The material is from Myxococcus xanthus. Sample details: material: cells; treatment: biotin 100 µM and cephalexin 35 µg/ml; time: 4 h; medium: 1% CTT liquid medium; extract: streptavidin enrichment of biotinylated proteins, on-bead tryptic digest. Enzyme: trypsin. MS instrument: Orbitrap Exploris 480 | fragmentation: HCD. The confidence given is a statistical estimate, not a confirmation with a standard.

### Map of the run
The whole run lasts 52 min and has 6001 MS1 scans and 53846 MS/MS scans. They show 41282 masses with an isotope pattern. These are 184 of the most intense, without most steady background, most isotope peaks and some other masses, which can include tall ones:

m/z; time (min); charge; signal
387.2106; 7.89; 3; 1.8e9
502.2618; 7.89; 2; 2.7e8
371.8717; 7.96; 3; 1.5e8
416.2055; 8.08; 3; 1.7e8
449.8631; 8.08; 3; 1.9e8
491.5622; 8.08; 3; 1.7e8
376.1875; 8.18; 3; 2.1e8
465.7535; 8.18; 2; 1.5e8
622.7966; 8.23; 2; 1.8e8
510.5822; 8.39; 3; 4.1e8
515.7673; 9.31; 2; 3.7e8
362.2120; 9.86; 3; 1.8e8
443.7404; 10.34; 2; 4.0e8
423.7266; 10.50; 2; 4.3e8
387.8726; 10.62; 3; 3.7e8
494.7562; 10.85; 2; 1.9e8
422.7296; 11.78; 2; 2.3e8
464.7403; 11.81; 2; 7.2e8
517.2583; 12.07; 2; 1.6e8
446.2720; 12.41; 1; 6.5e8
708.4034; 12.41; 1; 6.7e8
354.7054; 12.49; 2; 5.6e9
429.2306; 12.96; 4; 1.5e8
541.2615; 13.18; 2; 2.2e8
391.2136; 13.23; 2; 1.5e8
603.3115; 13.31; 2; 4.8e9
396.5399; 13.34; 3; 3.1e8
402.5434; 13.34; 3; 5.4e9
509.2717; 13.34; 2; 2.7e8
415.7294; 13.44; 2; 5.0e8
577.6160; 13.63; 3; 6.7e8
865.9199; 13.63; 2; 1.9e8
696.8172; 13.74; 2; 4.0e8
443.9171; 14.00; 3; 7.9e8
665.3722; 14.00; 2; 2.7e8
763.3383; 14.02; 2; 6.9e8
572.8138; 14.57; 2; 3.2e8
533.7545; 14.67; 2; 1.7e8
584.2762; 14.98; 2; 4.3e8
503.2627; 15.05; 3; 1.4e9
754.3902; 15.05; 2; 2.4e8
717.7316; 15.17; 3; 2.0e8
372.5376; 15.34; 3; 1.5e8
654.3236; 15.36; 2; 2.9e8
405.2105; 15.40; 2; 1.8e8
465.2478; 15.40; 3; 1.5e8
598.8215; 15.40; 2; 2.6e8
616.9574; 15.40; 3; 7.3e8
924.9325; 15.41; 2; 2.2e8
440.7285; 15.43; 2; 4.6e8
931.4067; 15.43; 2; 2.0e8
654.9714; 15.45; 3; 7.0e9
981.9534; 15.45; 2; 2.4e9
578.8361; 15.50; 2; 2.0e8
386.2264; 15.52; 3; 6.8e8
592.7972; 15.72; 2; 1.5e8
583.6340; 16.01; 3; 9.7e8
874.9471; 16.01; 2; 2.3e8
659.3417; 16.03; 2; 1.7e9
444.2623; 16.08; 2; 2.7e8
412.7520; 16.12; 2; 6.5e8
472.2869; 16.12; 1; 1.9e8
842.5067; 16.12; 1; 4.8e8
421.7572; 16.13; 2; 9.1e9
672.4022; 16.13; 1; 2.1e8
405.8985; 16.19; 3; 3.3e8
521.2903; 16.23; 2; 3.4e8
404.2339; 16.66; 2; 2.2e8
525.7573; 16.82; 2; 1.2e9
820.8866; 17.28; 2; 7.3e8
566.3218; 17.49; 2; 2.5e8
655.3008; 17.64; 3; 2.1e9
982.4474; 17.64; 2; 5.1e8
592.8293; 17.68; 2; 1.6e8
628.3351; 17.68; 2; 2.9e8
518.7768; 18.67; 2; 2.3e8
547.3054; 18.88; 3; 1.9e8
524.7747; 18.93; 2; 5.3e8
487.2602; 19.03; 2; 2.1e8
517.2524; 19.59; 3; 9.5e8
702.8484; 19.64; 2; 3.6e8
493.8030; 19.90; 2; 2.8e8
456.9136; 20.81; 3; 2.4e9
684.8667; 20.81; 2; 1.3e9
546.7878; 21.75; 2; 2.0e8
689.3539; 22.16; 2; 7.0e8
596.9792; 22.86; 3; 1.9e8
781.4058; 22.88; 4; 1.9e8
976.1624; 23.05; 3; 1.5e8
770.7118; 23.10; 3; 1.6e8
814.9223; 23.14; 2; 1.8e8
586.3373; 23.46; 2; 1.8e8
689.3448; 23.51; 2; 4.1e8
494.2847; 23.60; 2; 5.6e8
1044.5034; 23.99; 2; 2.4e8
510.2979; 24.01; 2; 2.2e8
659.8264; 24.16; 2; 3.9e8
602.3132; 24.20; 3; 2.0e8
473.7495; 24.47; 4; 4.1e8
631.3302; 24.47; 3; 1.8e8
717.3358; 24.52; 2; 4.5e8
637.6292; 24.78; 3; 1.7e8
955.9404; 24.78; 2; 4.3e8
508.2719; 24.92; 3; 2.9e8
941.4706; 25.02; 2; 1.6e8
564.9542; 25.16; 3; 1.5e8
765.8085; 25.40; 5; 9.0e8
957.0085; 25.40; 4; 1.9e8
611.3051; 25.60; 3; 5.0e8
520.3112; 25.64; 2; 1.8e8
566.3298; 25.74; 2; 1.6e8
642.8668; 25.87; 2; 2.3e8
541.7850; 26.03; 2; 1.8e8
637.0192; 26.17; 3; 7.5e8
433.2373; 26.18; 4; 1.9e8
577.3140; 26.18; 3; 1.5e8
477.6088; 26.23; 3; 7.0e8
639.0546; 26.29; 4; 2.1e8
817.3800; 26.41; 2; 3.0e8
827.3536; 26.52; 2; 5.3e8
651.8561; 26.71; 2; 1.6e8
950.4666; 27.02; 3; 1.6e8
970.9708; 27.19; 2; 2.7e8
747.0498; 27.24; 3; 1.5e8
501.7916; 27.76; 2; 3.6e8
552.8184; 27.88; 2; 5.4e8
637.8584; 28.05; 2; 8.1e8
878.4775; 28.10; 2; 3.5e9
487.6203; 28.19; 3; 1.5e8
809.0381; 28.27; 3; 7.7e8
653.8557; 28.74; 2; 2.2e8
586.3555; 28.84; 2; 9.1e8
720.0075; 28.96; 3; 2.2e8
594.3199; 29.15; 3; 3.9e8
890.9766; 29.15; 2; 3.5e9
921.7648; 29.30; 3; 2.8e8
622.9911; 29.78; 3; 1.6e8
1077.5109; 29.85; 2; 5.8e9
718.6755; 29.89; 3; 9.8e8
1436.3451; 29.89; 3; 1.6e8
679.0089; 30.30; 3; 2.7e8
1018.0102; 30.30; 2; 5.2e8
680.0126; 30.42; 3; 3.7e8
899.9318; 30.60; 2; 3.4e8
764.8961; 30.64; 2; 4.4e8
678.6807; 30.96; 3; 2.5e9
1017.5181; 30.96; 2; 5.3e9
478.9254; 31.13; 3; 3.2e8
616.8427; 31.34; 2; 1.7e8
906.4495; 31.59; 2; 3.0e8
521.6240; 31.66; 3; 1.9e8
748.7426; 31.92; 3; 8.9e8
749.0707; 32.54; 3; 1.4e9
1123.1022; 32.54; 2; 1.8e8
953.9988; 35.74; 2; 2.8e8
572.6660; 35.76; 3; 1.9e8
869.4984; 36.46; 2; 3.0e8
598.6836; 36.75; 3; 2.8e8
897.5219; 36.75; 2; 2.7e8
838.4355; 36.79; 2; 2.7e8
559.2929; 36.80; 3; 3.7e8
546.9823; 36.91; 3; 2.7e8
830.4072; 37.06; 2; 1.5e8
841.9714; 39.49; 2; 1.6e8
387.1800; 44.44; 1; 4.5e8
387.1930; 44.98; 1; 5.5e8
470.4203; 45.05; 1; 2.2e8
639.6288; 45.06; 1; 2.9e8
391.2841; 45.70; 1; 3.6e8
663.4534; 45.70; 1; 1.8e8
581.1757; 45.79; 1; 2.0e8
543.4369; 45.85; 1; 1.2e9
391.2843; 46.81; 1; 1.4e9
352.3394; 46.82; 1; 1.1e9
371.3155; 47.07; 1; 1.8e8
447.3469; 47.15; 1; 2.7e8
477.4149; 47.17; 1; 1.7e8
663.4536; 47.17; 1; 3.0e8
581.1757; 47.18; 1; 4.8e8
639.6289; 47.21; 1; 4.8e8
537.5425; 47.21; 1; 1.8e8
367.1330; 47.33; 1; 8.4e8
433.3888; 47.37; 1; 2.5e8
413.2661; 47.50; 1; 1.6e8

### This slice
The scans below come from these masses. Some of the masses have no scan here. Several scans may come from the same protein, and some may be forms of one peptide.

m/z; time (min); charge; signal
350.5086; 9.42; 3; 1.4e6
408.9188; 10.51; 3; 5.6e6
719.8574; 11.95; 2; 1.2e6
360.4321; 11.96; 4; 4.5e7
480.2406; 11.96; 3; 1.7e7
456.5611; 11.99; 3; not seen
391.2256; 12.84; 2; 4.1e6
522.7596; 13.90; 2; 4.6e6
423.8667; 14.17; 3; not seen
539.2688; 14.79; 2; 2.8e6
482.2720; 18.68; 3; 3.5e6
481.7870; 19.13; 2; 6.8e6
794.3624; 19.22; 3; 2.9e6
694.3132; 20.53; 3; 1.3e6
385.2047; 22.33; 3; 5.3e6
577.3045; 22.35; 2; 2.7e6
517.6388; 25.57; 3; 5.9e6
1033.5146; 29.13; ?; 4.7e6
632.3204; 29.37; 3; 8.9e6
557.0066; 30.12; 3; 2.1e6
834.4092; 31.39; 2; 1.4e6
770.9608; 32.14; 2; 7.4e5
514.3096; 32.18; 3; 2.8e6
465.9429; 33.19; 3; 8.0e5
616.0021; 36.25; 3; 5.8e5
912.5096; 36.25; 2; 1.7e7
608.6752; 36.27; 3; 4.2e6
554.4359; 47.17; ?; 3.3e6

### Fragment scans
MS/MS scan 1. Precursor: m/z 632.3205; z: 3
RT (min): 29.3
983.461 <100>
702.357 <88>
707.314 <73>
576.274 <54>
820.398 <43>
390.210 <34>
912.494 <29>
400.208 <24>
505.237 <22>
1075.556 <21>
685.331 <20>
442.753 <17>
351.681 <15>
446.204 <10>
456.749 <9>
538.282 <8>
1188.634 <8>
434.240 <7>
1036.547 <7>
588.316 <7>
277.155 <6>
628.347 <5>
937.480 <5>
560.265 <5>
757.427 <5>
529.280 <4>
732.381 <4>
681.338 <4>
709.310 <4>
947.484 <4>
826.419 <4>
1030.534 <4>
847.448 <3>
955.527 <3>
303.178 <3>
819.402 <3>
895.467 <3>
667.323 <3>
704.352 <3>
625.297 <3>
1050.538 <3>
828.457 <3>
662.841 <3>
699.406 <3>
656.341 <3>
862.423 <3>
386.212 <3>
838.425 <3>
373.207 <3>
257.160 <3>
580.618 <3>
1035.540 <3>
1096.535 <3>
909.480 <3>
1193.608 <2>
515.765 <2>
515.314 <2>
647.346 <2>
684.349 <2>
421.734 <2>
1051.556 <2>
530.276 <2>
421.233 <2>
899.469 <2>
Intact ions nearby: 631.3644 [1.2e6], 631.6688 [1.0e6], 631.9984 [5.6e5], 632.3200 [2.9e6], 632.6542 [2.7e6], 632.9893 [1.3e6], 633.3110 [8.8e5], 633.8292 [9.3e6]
Matched peaks: 303.178 (y3 +GAR); 390.210 (y4 +S); 505.237 (y5 +D); 576.274 (y6 +A); 707.314 (y7 +M); 820.398 (y8 +I); 983.461 (y9 +Y); 1193.608 (y11 +PI); 257.160 (b2 +KQ); 588.316 (b5 +PSF); 702.357 (b6 +N); 351.681 (b6²⁺); 400.208 (b7²⁺ +P); 912.494 (b8 +I); 456.749 (b8²⁺); 1075.556 (b9 +Y); 538.282 (b9²⁺); 1188.634 (b10 +I); 684.349 (b6-H2O); 685.331 (b6-NH3); 895.467 (b8-NH3); 529.280 (b9-H2O²⁺); 277.155 (int. IY); 446.204 (int. PSFN); 656.341 (int. PSFNPI)
First choice: KQPSFNPIYIMADSGAR
Confidence: 99%
From: DNA-directed RNA polymerase subunit beta' (rpoC, Q1D7U2)

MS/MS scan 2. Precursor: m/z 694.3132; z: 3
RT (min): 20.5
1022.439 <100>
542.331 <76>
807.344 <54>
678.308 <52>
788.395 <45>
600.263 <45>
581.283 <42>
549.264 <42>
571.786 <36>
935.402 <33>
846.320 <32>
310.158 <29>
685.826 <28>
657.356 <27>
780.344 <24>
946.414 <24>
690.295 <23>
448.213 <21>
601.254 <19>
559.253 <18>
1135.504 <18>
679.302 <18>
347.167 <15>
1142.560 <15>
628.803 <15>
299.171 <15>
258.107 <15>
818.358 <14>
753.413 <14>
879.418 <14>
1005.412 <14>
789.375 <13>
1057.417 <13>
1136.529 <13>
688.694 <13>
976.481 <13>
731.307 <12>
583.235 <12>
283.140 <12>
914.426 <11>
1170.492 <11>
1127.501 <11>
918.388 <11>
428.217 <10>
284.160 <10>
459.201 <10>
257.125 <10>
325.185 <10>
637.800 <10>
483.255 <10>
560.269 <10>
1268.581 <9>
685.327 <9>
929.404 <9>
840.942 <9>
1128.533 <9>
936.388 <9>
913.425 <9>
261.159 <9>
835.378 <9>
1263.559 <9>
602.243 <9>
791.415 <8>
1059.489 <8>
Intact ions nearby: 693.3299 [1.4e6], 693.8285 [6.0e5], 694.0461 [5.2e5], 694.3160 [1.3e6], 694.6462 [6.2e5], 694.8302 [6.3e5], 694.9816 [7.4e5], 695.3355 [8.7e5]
Matched peaks: 347.167 (y3 +GDR); 448.213 (y4 +T); 549.264 (y5 +T); 678.308 (y6 +E); 807.344 (y7 +E); 935.402 (y8 +Q); 1022.439 (y9 +S); 1135.504 (y10 +I); 1263.559 (y11 +Q); 299.171 (b3 +VAQ); 428.217 (b4 +E); 559.253 (b5 +M); 690.295 (b6 +M); 818.358 (b7 +Q); 946.414 (b8 +Q); 1059.489 (b9 +I); 918.388 (y8-NH3); 459.201 (y8-H2O²⁺); 1005.412 (y9-NH3); 1128.533 (b10-H2O)
First choice: VAQEMMQQISQEETTGDR
Confidence: 99%
From: DNA-directed RNA polymerase subunit beta' (rpoC, Q1D7U2)

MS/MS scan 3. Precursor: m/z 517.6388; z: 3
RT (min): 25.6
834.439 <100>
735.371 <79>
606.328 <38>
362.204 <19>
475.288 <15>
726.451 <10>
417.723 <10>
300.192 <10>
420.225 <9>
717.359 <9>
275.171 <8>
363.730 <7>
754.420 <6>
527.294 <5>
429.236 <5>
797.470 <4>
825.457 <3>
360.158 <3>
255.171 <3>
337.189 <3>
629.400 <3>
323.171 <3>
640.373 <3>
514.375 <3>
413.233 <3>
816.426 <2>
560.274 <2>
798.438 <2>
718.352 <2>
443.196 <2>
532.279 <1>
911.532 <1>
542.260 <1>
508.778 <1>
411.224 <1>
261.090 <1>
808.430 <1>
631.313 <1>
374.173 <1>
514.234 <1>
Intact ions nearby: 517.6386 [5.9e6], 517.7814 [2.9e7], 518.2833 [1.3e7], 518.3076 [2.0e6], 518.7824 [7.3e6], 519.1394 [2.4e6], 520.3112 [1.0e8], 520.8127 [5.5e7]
Matched peaks: 514.375 (y4); 629.400 (y5 +D); 726.451 (y6 +P); 363.730 (y6²⁺); 911.532 (y8 +NA); 527.294 (b4); 640.373 (b5 +L); 754.420 (b6 +N); 825.457 (b7 +A); 413.233 (b7²⁺); 808.430 (b7-NH3)
First choice: RLQELNAPDIIIR
Confidence: 90%
From: DNA-directed RNA polymerase subunit beta' (rpoC, Q1D7U2)
Looks chimeric with: SLVEMLSAGK (2+, m/z 517.78): 275.171 (y3); 300.192 (b3); 362.204 (y4); 429.236 (b4); 475.288 (y5); 560.274 (b5); 606.328 (y6); 735.371 (y7); 834.439 (y8)

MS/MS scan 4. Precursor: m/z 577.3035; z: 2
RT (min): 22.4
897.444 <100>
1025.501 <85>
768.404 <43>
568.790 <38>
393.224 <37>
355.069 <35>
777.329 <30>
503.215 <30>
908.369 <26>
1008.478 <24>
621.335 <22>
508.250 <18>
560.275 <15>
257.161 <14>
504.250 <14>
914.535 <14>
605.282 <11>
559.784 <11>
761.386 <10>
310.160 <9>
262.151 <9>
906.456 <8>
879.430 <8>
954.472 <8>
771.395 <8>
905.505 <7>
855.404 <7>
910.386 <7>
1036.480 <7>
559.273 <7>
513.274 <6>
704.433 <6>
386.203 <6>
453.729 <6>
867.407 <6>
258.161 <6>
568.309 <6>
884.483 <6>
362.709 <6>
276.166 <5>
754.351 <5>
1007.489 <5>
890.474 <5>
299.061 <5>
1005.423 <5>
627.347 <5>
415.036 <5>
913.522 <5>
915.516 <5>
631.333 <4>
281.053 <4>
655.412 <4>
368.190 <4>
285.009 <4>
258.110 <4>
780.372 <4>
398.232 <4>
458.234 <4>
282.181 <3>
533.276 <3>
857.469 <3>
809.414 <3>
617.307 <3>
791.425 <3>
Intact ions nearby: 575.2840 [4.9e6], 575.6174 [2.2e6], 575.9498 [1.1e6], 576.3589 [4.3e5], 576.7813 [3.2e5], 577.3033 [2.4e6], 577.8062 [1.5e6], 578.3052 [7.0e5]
Matched peaks: 393.224 (y3 +FAR); 508.250 (y4 +D); 621.335 (y5 +L); 768.404 (y6 +F); 897.444 (y7 +E); 1025.501 (y8 +Q); 257.161 (b2 +KQ); 386.203 (b3 +E); 533.276 (b4 +F); 761.386 (b6 +LD); 879.430 (y7-H2O); 1007.489 (y8-H2O); 1008.478 (y8-NH3); 504.250 (y8-H2O²⁺); 368.190 (b3-H2O); 568.790 (parent-NH3²⁺); 258.110 (int. QE)
First choice: KQEFLDFAR
Confidence: 99%
From: DNA-directed RNA polymerase subunit beta' (rpoC, Q1D7U2)

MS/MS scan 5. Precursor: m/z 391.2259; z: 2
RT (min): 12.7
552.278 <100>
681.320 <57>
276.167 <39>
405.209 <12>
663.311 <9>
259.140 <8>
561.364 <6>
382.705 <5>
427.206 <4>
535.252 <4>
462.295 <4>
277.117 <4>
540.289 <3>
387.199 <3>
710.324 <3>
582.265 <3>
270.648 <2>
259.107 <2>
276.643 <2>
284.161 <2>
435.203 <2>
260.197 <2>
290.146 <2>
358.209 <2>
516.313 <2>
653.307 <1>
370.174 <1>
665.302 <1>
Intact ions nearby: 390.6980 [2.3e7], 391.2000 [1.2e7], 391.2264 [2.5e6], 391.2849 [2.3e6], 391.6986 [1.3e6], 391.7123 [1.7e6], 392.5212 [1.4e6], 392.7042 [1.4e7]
Matched peaks: 260.197 (y2 +IK); 462.295 (y4 +TT); 561.364 (y5 +V)
First choice: GYVTTIK
Confidence: 90%
From: DNA-directed RNA polymerase subunit beta' (rpoC, Q1D7U2)

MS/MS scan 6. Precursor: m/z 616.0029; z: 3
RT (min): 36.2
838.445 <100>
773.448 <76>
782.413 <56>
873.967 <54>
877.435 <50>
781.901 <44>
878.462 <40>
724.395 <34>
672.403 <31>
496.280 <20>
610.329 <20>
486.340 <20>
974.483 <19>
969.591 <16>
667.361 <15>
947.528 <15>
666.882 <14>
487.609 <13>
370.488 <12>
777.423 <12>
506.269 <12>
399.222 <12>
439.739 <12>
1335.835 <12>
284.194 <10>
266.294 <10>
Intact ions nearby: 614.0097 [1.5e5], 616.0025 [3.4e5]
Matched peaks: 486.340 (y4); 672.403 (y6 +GE); 773.448 (y7 +T); 969.591 (y9 +PV); 610.329 (y11²⁺ +LD[Cation:Na]); 666.882 (y12²⁺ +I); 724.395 (y13²⁺ +D); 781.901 (y14²⁺ +D); 838.445 (y15²⁺ +L); 873.967 (y16²⁺ +A); 284.194 (b3 +VAL); 399.222 (b4 +D); 877.435 (b8); 974.483 (b9 +P)
First choice: VALDDILDPVTGEVLVR with a sodium ion in place of a proton (+21.982 Da) (unlocalised)
Confidence: 90%
From: DNA-directed RNA polymerase subunit beta' (rpoC, Q1D7U2)

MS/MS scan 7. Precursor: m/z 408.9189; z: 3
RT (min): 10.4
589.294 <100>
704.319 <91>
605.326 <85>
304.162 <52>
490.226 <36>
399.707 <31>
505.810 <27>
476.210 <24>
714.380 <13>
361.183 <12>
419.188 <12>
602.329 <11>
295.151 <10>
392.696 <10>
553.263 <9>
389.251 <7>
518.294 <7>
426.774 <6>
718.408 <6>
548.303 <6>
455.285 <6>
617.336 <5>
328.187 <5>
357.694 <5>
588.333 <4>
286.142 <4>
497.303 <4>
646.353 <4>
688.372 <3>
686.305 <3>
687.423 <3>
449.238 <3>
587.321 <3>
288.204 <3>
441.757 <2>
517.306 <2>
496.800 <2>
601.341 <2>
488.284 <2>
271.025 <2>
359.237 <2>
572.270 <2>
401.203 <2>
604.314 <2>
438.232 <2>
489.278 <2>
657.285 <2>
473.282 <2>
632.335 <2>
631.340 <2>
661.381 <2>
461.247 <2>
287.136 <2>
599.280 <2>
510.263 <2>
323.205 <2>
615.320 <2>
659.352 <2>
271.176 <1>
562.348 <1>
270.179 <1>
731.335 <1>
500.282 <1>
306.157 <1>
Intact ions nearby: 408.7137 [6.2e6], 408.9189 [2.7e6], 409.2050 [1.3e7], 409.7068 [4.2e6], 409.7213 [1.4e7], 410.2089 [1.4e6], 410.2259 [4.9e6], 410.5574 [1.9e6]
Matched peaks: 426.774 (y7²⁺); 455.285 (y8²⁺ +G); 505.810 (y9²⁺ +T); 562.348 (y10²⁺ +I); 496.800 (y9-H2O²⁺); 497.303 (y9-NH3²⁺)
First choice: TITGPNKRPLK
Confidence: 90%
From: DNA-directed RNA polymerase subunit beta' (rpoC, Q1D7U2)

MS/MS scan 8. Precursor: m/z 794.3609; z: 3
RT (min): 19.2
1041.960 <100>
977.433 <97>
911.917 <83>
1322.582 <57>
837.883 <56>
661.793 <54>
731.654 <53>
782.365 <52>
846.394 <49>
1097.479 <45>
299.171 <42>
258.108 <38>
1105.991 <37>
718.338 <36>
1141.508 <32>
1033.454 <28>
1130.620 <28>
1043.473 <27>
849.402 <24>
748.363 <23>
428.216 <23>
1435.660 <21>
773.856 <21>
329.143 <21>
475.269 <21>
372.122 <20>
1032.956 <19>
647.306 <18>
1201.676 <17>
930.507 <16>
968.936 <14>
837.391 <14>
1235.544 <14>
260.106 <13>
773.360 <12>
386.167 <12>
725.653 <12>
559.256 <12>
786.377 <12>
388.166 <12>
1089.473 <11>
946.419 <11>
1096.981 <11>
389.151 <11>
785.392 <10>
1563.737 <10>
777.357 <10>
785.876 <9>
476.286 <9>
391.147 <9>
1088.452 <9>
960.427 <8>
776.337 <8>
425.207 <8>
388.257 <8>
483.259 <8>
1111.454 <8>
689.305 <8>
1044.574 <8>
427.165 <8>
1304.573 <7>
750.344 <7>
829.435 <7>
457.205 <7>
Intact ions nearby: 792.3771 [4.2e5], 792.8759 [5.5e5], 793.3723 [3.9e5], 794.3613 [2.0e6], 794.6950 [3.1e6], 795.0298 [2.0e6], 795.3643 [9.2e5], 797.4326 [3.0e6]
Relative to scan 2, the neutral mass is about 300.14 Da heavier. Recurring here: that scan's b3, b4, b5 and b8. Shifted by that mass: scan 2's y3 to 647.306 (y6 here), y4 to 748.363 (y7 here), y5 to 849.402 (y8 here), y8 to 1235.544 (y11 here), y9 to 1322.582 (y12 here).
Matched peaks: 475.269 (y4); 647.306 (y6 +GD); 748.363 (y7 +T); 849.402 (y8 +T); 425.207 (y8²⁺); 1235.544 (y11 +QEE); 1322.582 (y12 +S); 661.793 (y12²⁺); 1435.660 (y13 +I); 718.338 (y13²⁺); 1563.737 (y14 +Q); 782.365 (y14²⁺); 846.394 (y15²⁺ +Q); 911.917 (y16²⁺ +M); 977.433 (y17²⁺ +M); 1041.960 (y18²⁺ +E); 1105.991 (y19²⁺ +Q); 1141.508 (y20²⁺ +A); 299.171 (b3 +VAQ); 428.216 (b4 +E); 559.256 (b5 +M); 946.419 (b8 +MQQ); 1089.473 (b19²⁺); 960.427 (y9-H2O); 1304.573 (y12-H2O); 773.360 (y14-H2O²⁺); 773.856 (y14-NH3²⁺); 837.391 (y15-H2O²⁺); 837.883 (y15-NH3²⁺); 968.936 (y17-NH3²⁺); 1032.956 (y18-H2O²⁺); 1033.454 (y18-NH3²⁺); 1096.981 (y19-H2O²⁺); 1097.479 (y19-NH3²⁺); 258.108 (int. QE); 260.106 (int. MQ); 329.143 (int. AQE); 388.166 (int. MQQ); 389.151 (int. QEM); 391.147 (int. MMQ)
First choice: VAQEMMQQISQEETTGDRDGK
Confidence: 99%
From: DNA-directed RNA polymerase subunit beta' (rpoC, Q1D7U2)

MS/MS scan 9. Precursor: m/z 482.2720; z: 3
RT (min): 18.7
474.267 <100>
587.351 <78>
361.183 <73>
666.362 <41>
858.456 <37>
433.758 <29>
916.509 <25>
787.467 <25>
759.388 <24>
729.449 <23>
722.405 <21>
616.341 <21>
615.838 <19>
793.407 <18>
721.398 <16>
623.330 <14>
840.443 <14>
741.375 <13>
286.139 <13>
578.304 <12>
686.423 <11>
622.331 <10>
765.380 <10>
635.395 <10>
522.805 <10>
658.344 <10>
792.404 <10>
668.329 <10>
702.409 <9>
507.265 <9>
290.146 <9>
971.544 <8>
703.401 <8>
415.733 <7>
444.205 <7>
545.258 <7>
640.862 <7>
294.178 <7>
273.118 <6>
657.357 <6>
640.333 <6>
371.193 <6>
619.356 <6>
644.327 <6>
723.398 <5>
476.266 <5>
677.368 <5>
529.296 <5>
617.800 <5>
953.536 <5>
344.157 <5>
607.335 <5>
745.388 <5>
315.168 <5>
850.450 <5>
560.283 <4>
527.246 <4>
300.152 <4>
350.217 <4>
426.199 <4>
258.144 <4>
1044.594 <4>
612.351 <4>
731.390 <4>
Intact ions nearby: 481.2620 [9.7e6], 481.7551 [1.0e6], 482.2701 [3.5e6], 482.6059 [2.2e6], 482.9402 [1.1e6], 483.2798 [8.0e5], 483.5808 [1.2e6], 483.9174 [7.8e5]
Matched peaks: 290.146 (y2 +DR); 361.183 (y3 +A); 474.267 (y4 +L); 587.351 (y5 +L); 294.178 (y5²⁺); 686.423 (y6 +V); 787.467 (y7 +T); 916.509 (y8 +E); 522.805 (y9²⁺ +K); 615.838 (y11²⁺ +GE); 666.362 (y12²⁺ +T); 529.296 (b5); 658.344 (b6 +E); 759.388 (b7 +T); 858.456 (b8 +V); 971.544 (b9 +L); 273.118 (y2-NH3); 344.157 (y3-NH3); 657.357 (y12-H2O²⁺); 640.333 (b6-H2O); 741.375 (b7-H2O); 371.193 (b7-H2O²⁺); 840.443 (b8-H2O); 953.536 (b9-H2O); 731.390 (a7); 476.266 (parent-H2O³⁺); 258.144 (int. EK); 315.168 (int. GEK); 444.205 (int. GEKE); 616.341 (y11²⁺ isotope)
First choice: LTGEKETVLLADR
Confidence: 99%
From: DNA-directed RNA polymerase subunit beta' (rpoC, Q1D7U2)

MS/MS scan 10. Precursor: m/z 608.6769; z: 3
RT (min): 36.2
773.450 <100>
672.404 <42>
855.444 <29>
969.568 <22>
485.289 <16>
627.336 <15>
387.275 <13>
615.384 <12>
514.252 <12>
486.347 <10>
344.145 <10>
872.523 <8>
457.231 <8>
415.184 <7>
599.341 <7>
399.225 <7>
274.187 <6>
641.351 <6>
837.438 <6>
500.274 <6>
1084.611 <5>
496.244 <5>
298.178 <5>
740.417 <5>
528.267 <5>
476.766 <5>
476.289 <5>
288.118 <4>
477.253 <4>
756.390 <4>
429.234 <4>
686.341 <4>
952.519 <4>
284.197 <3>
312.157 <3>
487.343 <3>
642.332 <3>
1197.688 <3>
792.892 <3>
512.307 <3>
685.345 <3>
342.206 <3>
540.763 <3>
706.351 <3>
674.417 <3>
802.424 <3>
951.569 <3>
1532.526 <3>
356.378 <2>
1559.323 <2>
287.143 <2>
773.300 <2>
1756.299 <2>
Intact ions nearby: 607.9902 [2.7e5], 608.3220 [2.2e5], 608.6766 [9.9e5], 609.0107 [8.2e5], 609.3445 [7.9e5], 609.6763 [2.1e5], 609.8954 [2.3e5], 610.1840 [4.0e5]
Against scan 6, the neutral mass is about 21.98 Da lighter. The peaks in common include scan 6's b3, b4, y4, y6 and y7. Moved by the same mass, divided by the ion's charge: that scan's b8 to 855.444, y11²⁺ to 599.341.
Matched peaks: 274.187 (y2 +VR); 387.275 (y3 +L); 486.347 (y4 +V); 615.384 (y5 +E); 672.404 (y6 +G); 773.450 (y7 +T); 872.523 (y8 +V); 969.568 (y9 +P); 485.289 (y9²⁺); 1084.611 (y10 +D); 1197.688 (y11 +L); 599.341 (y11²⁺); 284.197 (b3 +VAL); 399.225 (b4 +D); 514.252 (b5 +D); 627.336 (b6 +I); 740.417 (b7 +L); 855.444 (b8 +D); 951.569 (y9-H2O); 476.289 (y9-H2O²⁺); 496.244 (b5-H2O); 837.438 (b8-H2O); 288.118 (int. TGE); 298.178 (int. PVT); 312.157 (int. DPV); 344.145 (int. LDD); 415.184 (int. ALDD); 457.231 (int. LDDI)
First choice: VALDDILDPVTGEVLVR
Confidence: 99%
From: DNA-directed RNA polymerase subunit beta' (rpoC, Q1D7U2)

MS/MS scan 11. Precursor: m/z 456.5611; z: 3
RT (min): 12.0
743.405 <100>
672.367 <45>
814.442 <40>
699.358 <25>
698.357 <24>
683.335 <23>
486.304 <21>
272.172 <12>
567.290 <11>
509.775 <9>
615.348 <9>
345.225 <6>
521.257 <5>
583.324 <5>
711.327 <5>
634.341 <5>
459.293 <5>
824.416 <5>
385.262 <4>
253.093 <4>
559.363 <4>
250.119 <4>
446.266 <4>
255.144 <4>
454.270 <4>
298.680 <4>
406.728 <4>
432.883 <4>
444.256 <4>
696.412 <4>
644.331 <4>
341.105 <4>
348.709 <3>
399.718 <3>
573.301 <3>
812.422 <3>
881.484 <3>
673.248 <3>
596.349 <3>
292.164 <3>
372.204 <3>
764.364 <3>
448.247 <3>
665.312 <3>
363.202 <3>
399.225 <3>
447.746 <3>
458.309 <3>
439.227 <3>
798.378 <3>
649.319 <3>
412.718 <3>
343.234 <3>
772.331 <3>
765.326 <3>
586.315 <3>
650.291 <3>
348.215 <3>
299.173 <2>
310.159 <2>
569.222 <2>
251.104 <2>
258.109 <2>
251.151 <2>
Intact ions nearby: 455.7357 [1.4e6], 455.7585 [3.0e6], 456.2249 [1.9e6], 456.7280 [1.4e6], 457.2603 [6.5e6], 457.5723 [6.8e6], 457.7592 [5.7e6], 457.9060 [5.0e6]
Matched peaks: 459.293 (y4); 596.349 (y5 +H); 298.680 (y5²⁺); 348.215 (y6²⁺ +V); 881.484 (y8 +GE); 509.775 (y9²⁺ +H); 567.290 (y10²⁺ +D); 432.883 (y11³⁺ +Y); 772.331 (b7)
First choice: AYDHGEVHLQAK
Confidence: 85%
From: DNA-directed RNA polymerase subunit beta' (rpoC, Q1D7U2)

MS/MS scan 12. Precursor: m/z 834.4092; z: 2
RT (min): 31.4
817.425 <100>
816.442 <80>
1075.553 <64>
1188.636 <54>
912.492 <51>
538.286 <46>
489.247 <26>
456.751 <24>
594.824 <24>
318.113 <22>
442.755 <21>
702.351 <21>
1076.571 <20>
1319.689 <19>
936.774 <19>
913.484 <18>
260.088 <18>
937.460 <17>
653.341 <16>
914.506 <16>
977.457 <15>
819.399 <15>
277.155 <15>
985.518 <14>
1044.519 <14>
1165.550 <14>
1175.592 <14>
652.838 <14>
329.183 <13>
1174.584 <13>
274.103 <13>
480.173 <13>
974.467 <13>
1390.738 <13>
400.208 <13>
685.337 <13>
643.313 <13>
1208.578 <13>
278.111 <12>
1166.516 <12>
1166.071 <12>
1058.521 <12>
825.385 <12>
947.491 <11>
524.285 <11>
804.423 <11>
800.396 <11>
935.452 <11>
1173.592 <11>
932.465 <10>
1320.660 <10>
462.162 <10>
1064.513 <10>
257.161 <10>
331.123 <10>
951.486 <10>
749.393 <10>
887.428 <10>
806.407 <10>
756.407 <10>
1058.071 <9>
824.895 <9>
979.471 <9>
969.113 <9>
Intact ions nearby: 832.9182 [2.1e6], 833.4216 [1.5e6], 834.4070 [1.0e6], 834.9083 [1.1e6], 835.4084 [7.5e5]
Compared with scan 1, this peptide measures about 227.14 Da lighter. Recurring here: scan 1's b2, b6, b7²⁺, b8, b8²⁺, b9, b9²⁺ and b10. Shifted by that mass: scan 1's y7 to 480.173 (y5 here).
Matched peaks: 480.173 (y5); 257.161 (b2 +KQ); 702.351 (b6); 400.208 (b7²⁺ +P); 912.492 (b8 +I); 456.751 (b8²⁺); 1075.553 (b9 +Y); 538.286 (b9²⁺); 1188.636 (b10 +I); 594.824 (b10²⁺); 1319.689 (b11 +M); 1390.738 (b12 +A); 260.088 (y3-H2O); 331.123 (y4-H2O); 462.162 (y5-H2O); 685.337 (b6-NH3); 1058.521 (b9-NH3); 274.103 (int. ADS); 318.113 (int. MAD)
First choice: KQPSFNPIYIMADSG
Confidence: 99%
From: DNA-directed RNA polymerase subunit beta' (rpoC, Q1D7U2)

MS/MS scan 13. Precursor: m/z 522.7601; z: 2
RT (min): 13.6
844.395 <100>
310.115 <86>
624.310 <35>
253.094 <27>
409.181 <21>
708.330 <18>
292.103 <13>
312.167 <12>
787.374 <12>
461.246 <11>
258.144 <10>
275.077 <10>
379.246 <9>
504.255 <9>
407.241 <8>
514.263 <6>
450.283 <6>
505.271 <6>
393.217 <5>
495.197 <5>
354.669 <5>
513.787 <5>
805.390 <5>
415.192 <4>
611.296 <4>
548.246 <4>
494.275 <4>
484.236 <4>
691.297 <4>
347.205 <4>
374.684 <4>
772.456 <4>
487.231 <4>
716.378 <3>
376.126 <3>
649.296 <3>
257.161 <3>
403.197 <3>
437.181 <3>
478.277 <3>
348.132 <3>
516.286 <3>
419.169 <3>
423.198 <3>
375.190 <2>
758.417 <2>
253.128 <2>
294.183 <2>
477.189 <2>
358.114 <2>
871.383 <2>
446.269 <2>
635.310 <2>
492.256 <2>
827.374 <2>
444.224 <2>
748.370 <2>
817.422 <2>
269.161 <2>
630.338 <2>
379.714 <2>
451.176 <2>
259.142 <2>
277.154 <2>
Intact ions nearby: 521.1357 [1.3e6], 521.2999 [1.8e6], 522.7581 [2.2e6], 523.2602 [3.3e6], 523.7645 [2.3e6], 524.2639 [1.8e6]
Matched peaks: 347.205 (y3 +ATR); 461.246 (y4 +N); 624.310 (y5 +Y); 787.374 (y6 +Y); 844.395 (y7 +G); 258.144 (b3 +SLG); 259.142 (y2-NH3); 444.224 (y4-NH3); 827.374 (y7-NH3); 403.197 (b4-H2O)
First choice: SLGYYNATR
Confidence: 99%
From: DNA-directed RNA polymerase subunit beta' (rpoC, Q1D7U2)

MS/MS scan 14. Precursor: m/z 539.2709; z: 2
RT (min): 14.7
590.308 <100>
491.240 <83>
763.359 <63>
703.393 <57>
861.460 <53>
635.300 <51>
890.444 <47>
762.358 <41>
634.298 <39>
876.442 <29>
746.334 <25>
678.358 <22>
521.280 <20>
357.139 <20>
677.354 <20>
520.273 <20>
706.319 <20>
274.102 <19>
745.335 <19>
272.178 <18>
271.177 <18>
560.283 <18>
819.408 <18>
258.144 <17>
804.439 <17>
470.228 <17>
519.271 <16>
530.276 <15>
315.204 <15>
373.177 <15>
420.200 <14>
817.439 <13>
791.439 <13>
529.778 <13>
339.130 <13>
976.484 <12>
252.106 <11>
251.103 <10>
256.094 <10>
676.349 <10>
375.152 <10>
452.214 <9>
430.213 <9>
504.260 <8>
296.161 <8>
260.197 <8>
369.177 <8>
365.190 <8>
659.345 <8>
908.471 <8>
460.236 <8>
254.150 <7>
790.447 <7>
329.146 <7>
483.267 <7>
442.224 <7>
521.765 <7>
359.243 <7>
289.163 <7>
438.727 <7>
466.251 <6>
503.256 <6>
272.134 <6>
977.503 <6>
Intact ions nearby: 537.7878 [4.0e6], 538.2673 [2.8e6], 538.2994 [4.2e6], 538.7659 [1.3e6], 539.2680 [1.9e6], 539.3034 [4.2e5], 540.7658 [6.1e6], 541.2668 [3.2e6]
Matched peaks: 289.163 (y2 +NR); 420.200 (y3 +M); 491.240 (y4 +A); 590.308 (y5 +V); 703.393 (y6 +L); 804.439 (y7 +T); 861.460 (y8 +G); 976.484 (y9 +D); 274.102 (b3 +TDG); 375.152 (b4 +T); 272.134 (y2-NH3); 256.094 (b3-H2O); 357.139 (b4-H2O); 470.228 (b5-H2O); 530.276 (parent-H2O²⁺)
First choice: TDGTLVAMNR
Confidence: 99%
From: DNA-directed RNA polymerase subunit beta' (rpoC, Q1D7U2)

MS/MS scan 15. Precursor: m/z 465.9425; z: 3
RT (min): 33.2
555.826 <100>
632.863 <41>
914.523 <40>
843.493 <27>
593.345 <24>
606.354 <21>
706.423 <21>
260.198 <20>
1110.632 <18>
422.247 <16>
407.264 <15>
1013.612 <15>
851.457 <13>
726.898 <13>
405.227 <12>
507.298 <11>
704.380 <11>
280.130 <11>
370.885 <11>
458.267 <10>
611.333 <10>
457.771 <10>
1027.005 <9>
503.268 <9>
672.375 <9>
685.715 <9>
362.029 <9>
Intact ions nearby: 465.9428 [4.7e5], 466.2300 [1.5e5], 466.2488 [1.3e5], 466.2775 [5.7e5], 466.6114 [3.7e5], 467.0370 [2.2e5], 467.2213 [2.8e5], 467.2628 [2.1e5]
Matched peaks: 260.198 (y2 +LK); 407.264 (y3 +F); 593.345 (y4 +W); 706.423 (y5 +I); 843.493 (y6 +H); 422.247 (y6²⁺); 914.523 (y7 +A); 457.771 (y7²⁺); 1013.612 (y8 +V); 507.298 (y8²⁺); 1110.632 (y9 +P); 555.826 (y9²⁺); 370.885 (y9³⁺); 606.354 (y10²⁺ +T); 632.863 (y11-H2O²⁺); 672.375 (b7-H2O); 405.227 (int. PVAH)
First choice: LATPVAHIWFLK
Confidence: 99%
From: DNA-directed RNA polymerase subunit beta' (rpoC, Q1D7U2)

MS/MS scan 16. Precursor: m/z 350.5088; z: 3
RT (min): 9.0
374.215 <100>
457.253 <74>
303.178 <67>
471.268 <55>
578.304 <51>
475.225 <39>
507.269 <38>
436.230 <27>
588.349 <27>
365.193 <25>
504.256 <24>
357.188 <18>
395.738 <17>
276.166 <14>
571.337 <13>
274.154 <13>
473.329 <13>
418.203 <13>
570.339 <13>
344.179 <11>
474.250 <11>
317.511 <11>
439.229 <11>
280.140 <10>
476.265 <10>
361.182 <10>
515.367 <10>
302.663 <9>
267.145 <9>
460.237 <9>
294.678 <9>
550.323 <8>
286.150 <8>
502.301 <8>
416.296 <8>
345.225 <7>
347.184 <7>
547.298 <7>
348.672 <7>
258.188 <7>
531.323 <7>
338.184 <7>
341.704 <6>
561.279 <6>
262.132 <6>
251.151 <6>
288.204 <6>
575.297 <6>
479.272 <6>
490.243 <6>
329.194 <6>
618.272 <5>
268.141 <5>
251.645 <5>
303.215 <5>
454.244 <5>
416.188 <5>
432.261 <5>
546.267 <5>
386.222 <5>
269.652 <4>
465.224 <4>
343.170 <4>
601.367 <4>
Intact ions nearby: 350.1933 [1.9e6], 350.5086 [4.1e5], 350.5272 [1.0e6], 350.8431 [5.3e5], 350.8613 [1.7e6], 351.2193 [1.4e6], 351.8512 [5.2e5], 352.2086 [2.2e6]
Matched peaks: 361.182 (y3 +EGR); 418.203 (y4 +G); 475.225 (y5 +G); 546.267 (y6 +A); 357.188 (b3 +ARE); 504.256 (b4 +F); 575.297 (b5 +A); 343.170 (y3-H2O); 329.194 (a3); 476.265 (a4); 547.298 (a5)
First choice: AREFAGGEGR
Confidence: 90%
From: DNA-directed RNA polymerase subunit beta' (rpoC, Q1D7U2)
Looks chimeric with: NLHAAAPAGAR (3+, m/z 350.19): 303.178 (y3); 365.193 (b3); 374.215 (y4); 436.230 (b4); 471.268 (y5); 507.269 (b5); 578.304 (b6)

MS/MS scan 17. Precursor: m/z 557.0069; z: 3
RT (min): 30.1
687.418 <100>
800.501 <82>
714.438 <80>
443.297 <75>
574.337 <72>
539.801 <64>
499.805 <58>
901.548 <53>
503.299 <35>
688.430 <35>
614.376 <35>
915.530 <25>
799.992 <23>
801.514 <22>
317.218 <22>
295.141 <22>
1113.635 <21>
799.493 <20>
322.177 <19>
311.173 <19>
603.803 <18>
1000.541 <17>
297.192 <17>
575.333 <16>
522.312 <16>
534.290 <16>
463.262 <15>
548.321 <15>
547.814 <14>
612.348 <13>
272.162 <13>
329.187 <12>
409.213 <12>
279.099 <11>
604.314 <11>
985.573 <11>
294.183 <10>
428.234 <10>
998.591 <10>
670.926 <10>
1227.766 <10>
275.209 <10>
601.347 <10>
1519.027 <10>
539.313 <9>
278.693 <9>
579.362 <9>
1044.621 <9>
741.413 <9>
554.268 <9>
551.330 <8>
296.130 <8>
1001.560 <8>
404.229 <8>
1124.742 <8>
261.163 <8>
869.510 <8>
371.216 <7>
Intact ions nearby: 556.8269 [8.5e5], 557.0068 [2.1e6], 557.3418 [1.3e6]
Matched peaks: 275.209 (y2 +KK); 443.297 (y4 +PA); 278.693 (y5²⁺ +I); 800.501 (y7 +MI); 915.530 (y8 +D); 522.312 (y9²⁺ +K); 1227.766 (y11 +AL); 614.376 (y11²⁺); 670.926 (y12²⁺ +I); 714.438 (y13²⁺ +S); 799.493 (y15²⁺ +GI); 329.187 (b4); 869.510 (b9); 1000.541 (b10 +M); 1113.635 (b11 +I); 311.173 (b4-H2O); 548.321 (b11-H2O²⁺); 551.330 (parent-NH3³⁺); 272.162 (int. SIA); 297.192 (int. PAK); 799.992 (y15²⁺ isotope)
First choice: AGISIALKDMIIPAKK
Confidence: 99%
From: DNA-directed RNA polymerase subunit beta' (rpoC, Q1D7U2)
Looks chimeric with: NPTLLAWVAK (2+, m/z 556.83): 317.218 (y3); 503.299 (y4); 574.337 (y5); 687.418 (y6); 901.548 (y8)

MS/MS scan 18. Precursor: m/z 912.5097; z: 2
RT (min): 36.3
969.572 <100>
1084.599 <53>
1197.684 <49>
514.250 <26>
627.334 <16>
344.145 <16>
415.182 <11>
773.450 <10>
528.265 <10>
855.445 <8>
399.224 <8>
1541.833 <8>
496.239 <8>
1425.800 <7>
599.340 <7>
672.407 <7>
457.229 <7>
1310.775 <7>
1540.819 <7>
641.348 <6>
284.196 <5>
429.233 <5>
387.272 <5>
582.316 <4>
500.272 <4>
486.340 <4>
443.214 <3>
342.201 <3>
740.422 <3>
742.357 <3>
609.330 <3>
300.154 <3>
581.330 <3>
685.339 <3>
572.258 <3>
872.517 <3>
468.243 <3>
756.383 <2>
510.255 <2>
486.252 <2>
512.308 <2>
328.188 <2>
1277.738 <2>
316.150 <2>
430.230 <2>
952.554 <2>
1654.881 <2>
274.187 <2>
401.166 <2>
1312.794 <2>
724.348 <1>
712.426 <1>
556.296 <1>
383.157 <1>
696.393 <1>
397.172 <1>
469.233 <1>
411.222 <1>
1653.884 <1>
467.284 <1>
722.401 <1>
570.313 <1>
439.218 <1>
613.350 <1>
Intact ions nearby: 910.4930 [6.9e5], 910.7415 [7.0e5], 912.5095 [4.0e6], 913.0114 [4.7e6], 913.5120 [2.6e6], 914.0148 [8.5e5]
Same neutral mass as scan 10, in a different charge state and at about the same time. Recurring here: scan 10's y4, y6, y7, y8, y9, y10, y11 and y11²⁺.
Matched peaks: 274.187 (y2 +VR); 387.272 (y3 +L); 486.340 (y4 +V); 672.407 (y6 +GE); 773.450 (y7 +T); 872.517 (y8 +V); 969.572 (y9 +P); 1084.599 (y10 +D); 1197.684 (y11 +L); 599.340 (y11²⁺); 1310.775 (y12 +I); 1425.800 (y13 +D); 1540.819 (y14 +D); 284.196 (b3 +VAL); 399.224 (b4 +D); 514.250 (b5 +D); 627.334 (b6 +I); 740.422 (b7 +L); 855.445 (b8 +D); 952.554 (y9-NH3); 496.239 (b5-H2O); 609.330 (b6-H2O); 722.401 (b7-H2O); 486.252 (a5); 712.426 (a7); 300.154 (int. ALD); 342.201 (int. DIL); 344.145 (int. LDD); 415.182 (int. ALDD); 457.229 (int. LDDI); 1541.833 (y14 isotope)
First choice: VALDDILDPVTGEVLVR
Confidence: 99%
From: DNA-directed RNA polymerase subunit beta' (rpoC, Q1D7U2)

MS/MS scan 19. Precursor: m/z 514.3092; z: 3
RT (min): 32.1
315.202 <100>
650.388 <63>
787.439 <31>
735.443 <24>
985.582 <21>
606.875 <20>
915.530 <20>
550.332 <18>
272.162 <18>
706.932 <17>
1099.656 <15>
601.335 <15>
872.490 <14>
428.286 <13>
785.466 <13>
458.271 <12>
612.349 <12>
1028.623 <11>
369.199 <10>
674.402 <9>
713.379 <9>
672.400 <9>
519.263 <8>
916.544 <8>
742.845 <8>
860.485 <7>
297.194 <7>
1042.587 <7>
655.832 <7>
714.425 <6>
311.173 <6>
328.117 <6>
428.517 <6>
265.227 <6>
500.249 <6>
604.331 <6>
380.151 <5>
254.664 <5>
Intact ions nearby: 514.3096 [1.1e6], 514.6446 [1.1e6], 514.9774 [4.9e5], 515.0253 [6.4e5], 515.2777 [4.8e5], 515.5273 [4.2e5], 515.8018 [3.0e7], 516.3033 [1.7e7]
Relative to scan 17, this peptide measures about 128.09 Da lighter. Moved by the same mass, divided by the ion's charge: scan 17's y4 to 315.202 (y3 here), y8 to 787.439 (y7 here), y9²⁺ to 458.271 (y8²⁺ here), y11 to 1099.656 (y10 here), y11²⁺ to 550.332 (y10²⁺ here).
Matched peaks: 315.202 (y3 +PAK); 428.286 (y4 +I); 787.439 (y7 +DMI); 915.530 (y8 +K); 458.271 (y8²⁺); 1028.623 (y9 +L); 1099.656 (y10 +A); 550.332 (y10²⁺); 606.875 (y11²⁺ +I); 650.388 (y12²⁺ +S); 706.932 (y13²⁺ +I); 735.443 (y14²⁺ +G); 297.194 (y3-H2O); 311.173 (b4-H2O); 272.162 (int. SIA)
First choice: AGISIALKDMIIPAK
Confidence: 99%
From: DNA-directed RNA polymerase subunit beta' (rpoC, Q1D7U2)

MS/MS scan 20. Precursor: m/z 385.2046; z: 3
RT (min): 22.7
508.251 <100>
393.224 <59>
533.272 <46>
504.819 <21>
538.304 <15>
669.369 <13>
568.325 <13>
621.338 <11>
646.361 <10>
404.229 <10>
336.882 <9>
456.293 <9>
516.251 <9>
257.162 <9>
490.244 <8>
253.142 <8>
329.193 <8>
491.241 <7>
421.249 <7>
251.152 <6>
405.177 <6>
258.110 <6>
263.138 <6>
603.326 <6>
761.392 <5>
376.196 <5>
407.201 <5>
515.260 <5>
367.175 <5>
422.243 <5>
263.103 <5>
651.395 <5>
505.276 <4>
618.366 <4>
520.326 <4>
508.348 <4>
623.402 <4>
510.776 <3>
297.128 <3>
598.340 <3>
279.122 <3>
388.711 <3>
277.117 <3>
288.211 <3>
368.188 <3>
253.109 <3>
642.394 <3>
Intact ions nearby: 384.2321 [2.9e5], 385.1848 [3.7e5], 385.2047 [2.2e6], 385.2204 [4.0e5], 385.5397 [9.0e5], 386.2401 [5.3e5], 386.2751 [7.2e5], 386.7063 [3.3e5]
The same neutral mass as scan 4, at another charge and at about the same time. Recurring here: scan 4's b2, b4, b6, y3, y4 and y5.
Matched peaks: 393.224 (y3 +FAR); 508.251 (y4 +D); 621.338 (y5 +L); 257.162 (b2 +KQ); 533.272 (b4 +EF); 646.361 (b5 +L); 761.392 (b6 +D); 490.244 (b8²⁺ +FA); 376.196 (y3-NH3); 603.326 (y5-H2O); 368.188 (b3-H2O); 515.260 (b4-H2O); 516.251 (b4-NH3); 505.276 (a4); 618.366 (a5); 258.110 (int. QE); 263.103 (int. DF); 277.117 (int. EF); 405.177 (int. QEF)
First choice: KQEFLDFAR
Confidence: 99%
From: DNA-directed RNA polymerase subunit beta' (rpoC, Q1D7U2)

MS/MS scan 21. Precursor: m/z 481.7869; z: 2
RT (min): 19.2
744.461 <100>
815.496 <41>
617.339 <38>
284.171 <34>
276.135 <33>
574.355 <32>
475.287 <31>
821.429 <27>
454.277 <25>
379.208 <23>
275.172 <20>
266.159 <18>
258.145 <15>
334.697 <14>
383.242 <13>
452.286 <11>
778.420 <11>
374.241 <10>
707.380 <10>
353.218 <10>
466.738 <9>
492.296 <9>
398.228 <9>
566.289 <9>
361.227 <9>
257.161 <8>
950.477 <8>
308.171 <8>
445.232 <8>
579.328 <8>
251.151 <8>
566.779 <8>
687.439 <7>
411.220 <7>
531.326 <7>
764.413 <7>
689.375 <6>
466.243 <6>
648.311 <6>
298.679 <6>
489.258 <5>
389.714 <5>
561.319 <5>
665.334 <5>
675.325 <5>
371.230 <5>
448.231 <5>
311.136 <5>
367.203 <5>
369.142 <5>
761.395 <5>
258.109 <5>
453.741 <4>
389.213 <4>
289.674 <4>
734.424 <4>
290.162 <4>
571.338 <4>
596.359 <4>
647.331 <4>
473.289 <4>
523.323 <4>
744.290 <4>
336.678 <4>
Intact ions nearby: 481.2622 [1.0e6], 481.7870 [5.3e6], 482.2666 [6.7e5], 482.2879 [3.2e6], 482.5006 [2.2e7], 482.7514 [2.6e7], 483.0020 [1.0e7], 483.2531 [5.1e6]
Matched peaks: 275.172 (y2 +QK); 374.241 (y3 +V); 475.287 (y4 +T); 574.355 (y5 +V); 687.439 (y6 +L); 744.461 (y7 +G); 815.496 (y8 +A); 276.135 (b3 +FAG); 389.213 (b4 +L); 257.161 (y2-H2O); 258.145 (y2-NH3); 371.230 (int. GLVT)
First choice: FAGLVTVQK
Confidence: 99%
From: DNA-directed RNA polymerase subunit beta' (rpoC, Q1D7U2)
Looks chimeric with: LQHLSQAQAEGFYAVHK (4+, m/z 482.50): 284.171 (y2); 379.208 (b3); 383.242 (y3); 454.277 (y4); 492.296 (b4); 579.328 (b5); 617.339 (y5); 707.380 (b6); 764.413 (y6); 778.420 (b7); 821.429 (y7); 950.477 (y8)

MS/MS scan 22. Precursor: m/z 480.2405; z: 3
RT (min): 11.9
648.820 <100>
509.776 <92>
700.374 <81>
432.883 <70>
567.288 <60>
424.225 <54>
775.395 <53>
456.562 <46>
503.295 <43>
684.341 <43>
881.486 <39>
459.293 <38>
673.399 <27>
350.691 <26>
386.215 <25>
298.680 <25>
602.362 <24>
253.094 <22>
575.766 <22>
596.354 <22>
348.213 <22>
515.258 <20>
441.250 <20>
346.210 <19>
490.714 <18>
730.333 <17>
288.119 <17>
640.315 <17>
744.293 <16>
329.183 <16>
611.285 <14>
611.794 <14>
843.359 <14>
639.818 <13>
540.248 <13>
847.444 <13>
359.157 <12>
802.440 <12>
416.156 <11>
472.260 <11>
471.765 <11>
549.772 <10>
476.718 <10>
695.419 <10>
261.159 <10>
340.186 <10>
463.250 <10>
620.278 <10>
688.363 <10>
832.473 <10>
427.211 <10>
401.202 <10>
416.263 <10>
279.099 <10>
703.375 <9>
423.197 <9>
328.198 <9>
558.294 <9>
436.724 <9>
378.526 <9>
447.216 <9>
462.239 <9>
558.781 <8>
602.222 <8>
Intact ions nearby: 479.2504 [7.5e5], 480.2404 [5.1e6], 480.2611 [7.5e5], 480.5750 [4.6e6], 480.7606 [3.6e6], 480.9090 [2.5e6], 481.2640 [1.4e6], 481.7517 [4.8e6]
Against scan 11, this peptide measures about 71.04 Da heavier. The peaks in common include scan 11's y4, y5, y5²⁺, y6²⁺, y8, y9²⁺, y10²⁺ and y11³⁺. Shifted by that mass: scan 11's b7 to 843.359 (b8 here).
Matched peaks: 346.210 (y3 +QAK); 459.293 (y4 +L); 596.354 (y5 +H); 298.680 (y5²⁺); 695.419 (y6 +V); 348.213 (y6²⁺); 881.486 (y8 +GE); 441.250 (y8²⁺); 509.776 (y9²⁺ +H); 567.288 (y10²⁺ +D); 378.526 (y10³⁺); 648.820 (y11²⁺ +Y); 432.883 (y11³⁺); 684.341 (y12²⁺ +A); 456.562 (y12³⁺); 744.293 (b7); 843.359 (b8 +V); 490.714 (b9²⁺ +H); 611.285 (b11²⁺ +LQ); 328.198 (y3-H2O); 329.183 (y3-NH3); 558.781 (y10-NH3²⁺); 639.818 (y11-H2O²⁺); 640.315 (y11-NH3²⁺); 253.094 (int. DH); 279.099 (int. YD); 416.156 (int. YDH); 423.197 (int. HGEV)
First choice: AAYDHGEVHLQAK
Confidence: 99%
From: DNA-directed RNA polymerase subunit beta' (rpoC, Q1D7U2)
Looks chimeric with: LFGKEPNR (2+, m/z 480.77): 261.159 (b2); 386.215 (y3); 515.258 (y4); 700.374 (y6); 847.444 (y7)

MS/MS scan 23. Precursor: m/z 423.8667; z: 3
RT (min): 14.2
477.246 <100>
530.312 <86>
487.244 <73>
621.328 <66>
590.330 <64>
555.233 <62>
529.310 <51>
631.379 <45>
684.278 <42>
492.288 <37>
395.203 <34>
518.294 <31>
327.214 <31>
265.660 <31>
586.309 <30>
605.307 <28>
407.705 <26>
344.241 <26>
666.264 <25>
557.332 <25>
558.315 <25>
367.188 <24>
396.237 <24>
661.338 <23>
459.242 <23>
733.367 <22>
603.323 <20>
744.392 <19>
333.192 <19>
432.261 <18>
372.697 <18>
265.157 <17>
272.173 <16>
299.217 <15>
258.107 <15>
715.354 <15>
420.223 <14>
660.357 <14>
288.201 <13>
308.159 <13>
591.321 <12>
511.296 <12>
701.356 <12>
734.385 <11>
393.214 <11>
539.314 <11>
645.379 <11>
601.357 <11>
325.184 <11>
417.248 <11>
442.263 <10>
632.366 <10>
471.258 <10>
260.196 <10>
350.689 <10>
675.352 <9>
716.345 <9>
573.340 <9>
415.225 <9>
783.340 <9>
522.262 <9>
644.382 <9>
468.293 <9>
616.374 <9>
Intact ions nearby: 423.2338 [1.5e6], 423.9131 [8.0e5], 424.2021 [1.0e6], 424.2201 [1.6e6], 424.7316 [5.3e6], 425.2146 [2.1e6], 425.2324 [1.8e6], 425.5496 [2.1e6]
Matched peaks: 395.203 (y3 +YGR); 555.233 (y4 +C[Carbamidomethyl]); 684.278 (y5 +E); 783.340 (y6 +V); 327.214 (b3 +RGI); 487.244 (b4 +C[Carbamidomethyl]); 586.309 (b5 +V); 715.354 (b6 +E); 666.264 (y5-H2O); 299.217 (a3); 558.315 (a5)
First choice: RGIC[Carbamidomethyl]VEC[Carbamidomethyl]YGR
Confidence: 99%
From: DNA-directed RNA polymerase subunit beta' (rpoC, Q1D7U2)

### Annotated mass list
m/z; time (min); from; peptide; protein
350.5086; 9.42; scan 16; AREFAGGEGR; rpoC
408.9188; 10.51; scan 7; TITGPNKRPLK; rpoC
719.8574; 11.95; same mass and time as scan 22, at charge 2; AAYDHGEVHLQAK; rpoC
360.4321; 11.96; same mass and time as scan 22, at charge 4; AAYDHGEVHLQAK; rpoC
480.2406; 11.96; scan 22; AAYDHGEVHLQAK; rpoC
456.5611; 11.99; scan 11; AYDHGEVHLQAK; rpoC
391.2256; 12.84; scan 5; GYVTTIK; rpoC
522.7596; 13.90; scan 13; SLGYYNATR; rpoC
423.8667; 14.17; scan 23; RGIC[Carbamidomethyl]VEC[Carbamidomethyl]YGR; rpoC
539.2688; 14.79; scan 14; TDGTLVAMNR; rpoC
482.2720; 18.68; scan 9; LTGEKETVLLADR; rpoC
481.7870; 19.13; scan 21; FAGLVTVQK; rpoC
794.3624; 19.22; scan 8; VAQEMMQQISQEETTGDRDGK; rpoC
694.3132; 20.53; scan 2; VAQEMMQQISQEETTGDR; rpoC
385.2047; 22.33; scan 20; KQEFLDFAR; rpoC
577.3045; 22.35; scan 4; KQEFLDFAR; rpoC
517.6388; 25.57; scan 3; RLQELNAPDIIIR; rpoC
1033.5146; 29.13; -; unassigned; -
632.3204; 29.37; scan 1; KQPSFNPIYIMADSGAR; rpoC
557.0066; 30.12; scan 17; AGISIALKDMIIPAKK; rpoC
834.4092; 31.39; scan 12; KQPSFNPIYIMADSG; rpoC
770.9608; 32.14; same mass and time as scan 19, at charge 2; AGISIALKDMIIPAK; rpoC
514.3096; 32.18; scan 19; AGISIALKDMIIPAK; rpoC
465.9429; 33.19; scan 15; LATPVAHIWFLK; rpoC
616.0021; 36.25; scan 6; VALDDILDPVTGEVLVR with a sodium ion in place of a proton (+21.982 Da); the site is not settled; rpoC
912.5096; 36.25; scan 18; VALDDILDPVTGEVLVR; rpoC
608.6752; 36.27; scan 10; VALDDILDPVTGEVLVR; rpoC
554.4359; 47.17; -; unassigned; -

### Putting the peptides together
- Scans 1, 2, 3, 4, 5, 6, 7, 8, 9, 10, 11, 12, 13, 14, 15, 16, 17, 18, 19, 20, 21, 22 and 23: 20 peptides of DNA-directed RNA polymerase subunit beta' (rpoC, Q1D7U2). These scans cover residues 107-118, 282-294, 316-326, 390-396, 517-526, 536-548, 599-611, 614-646, 681-701, 706-722, 834-850, 883-892 and 951-969 of its 1403 residues.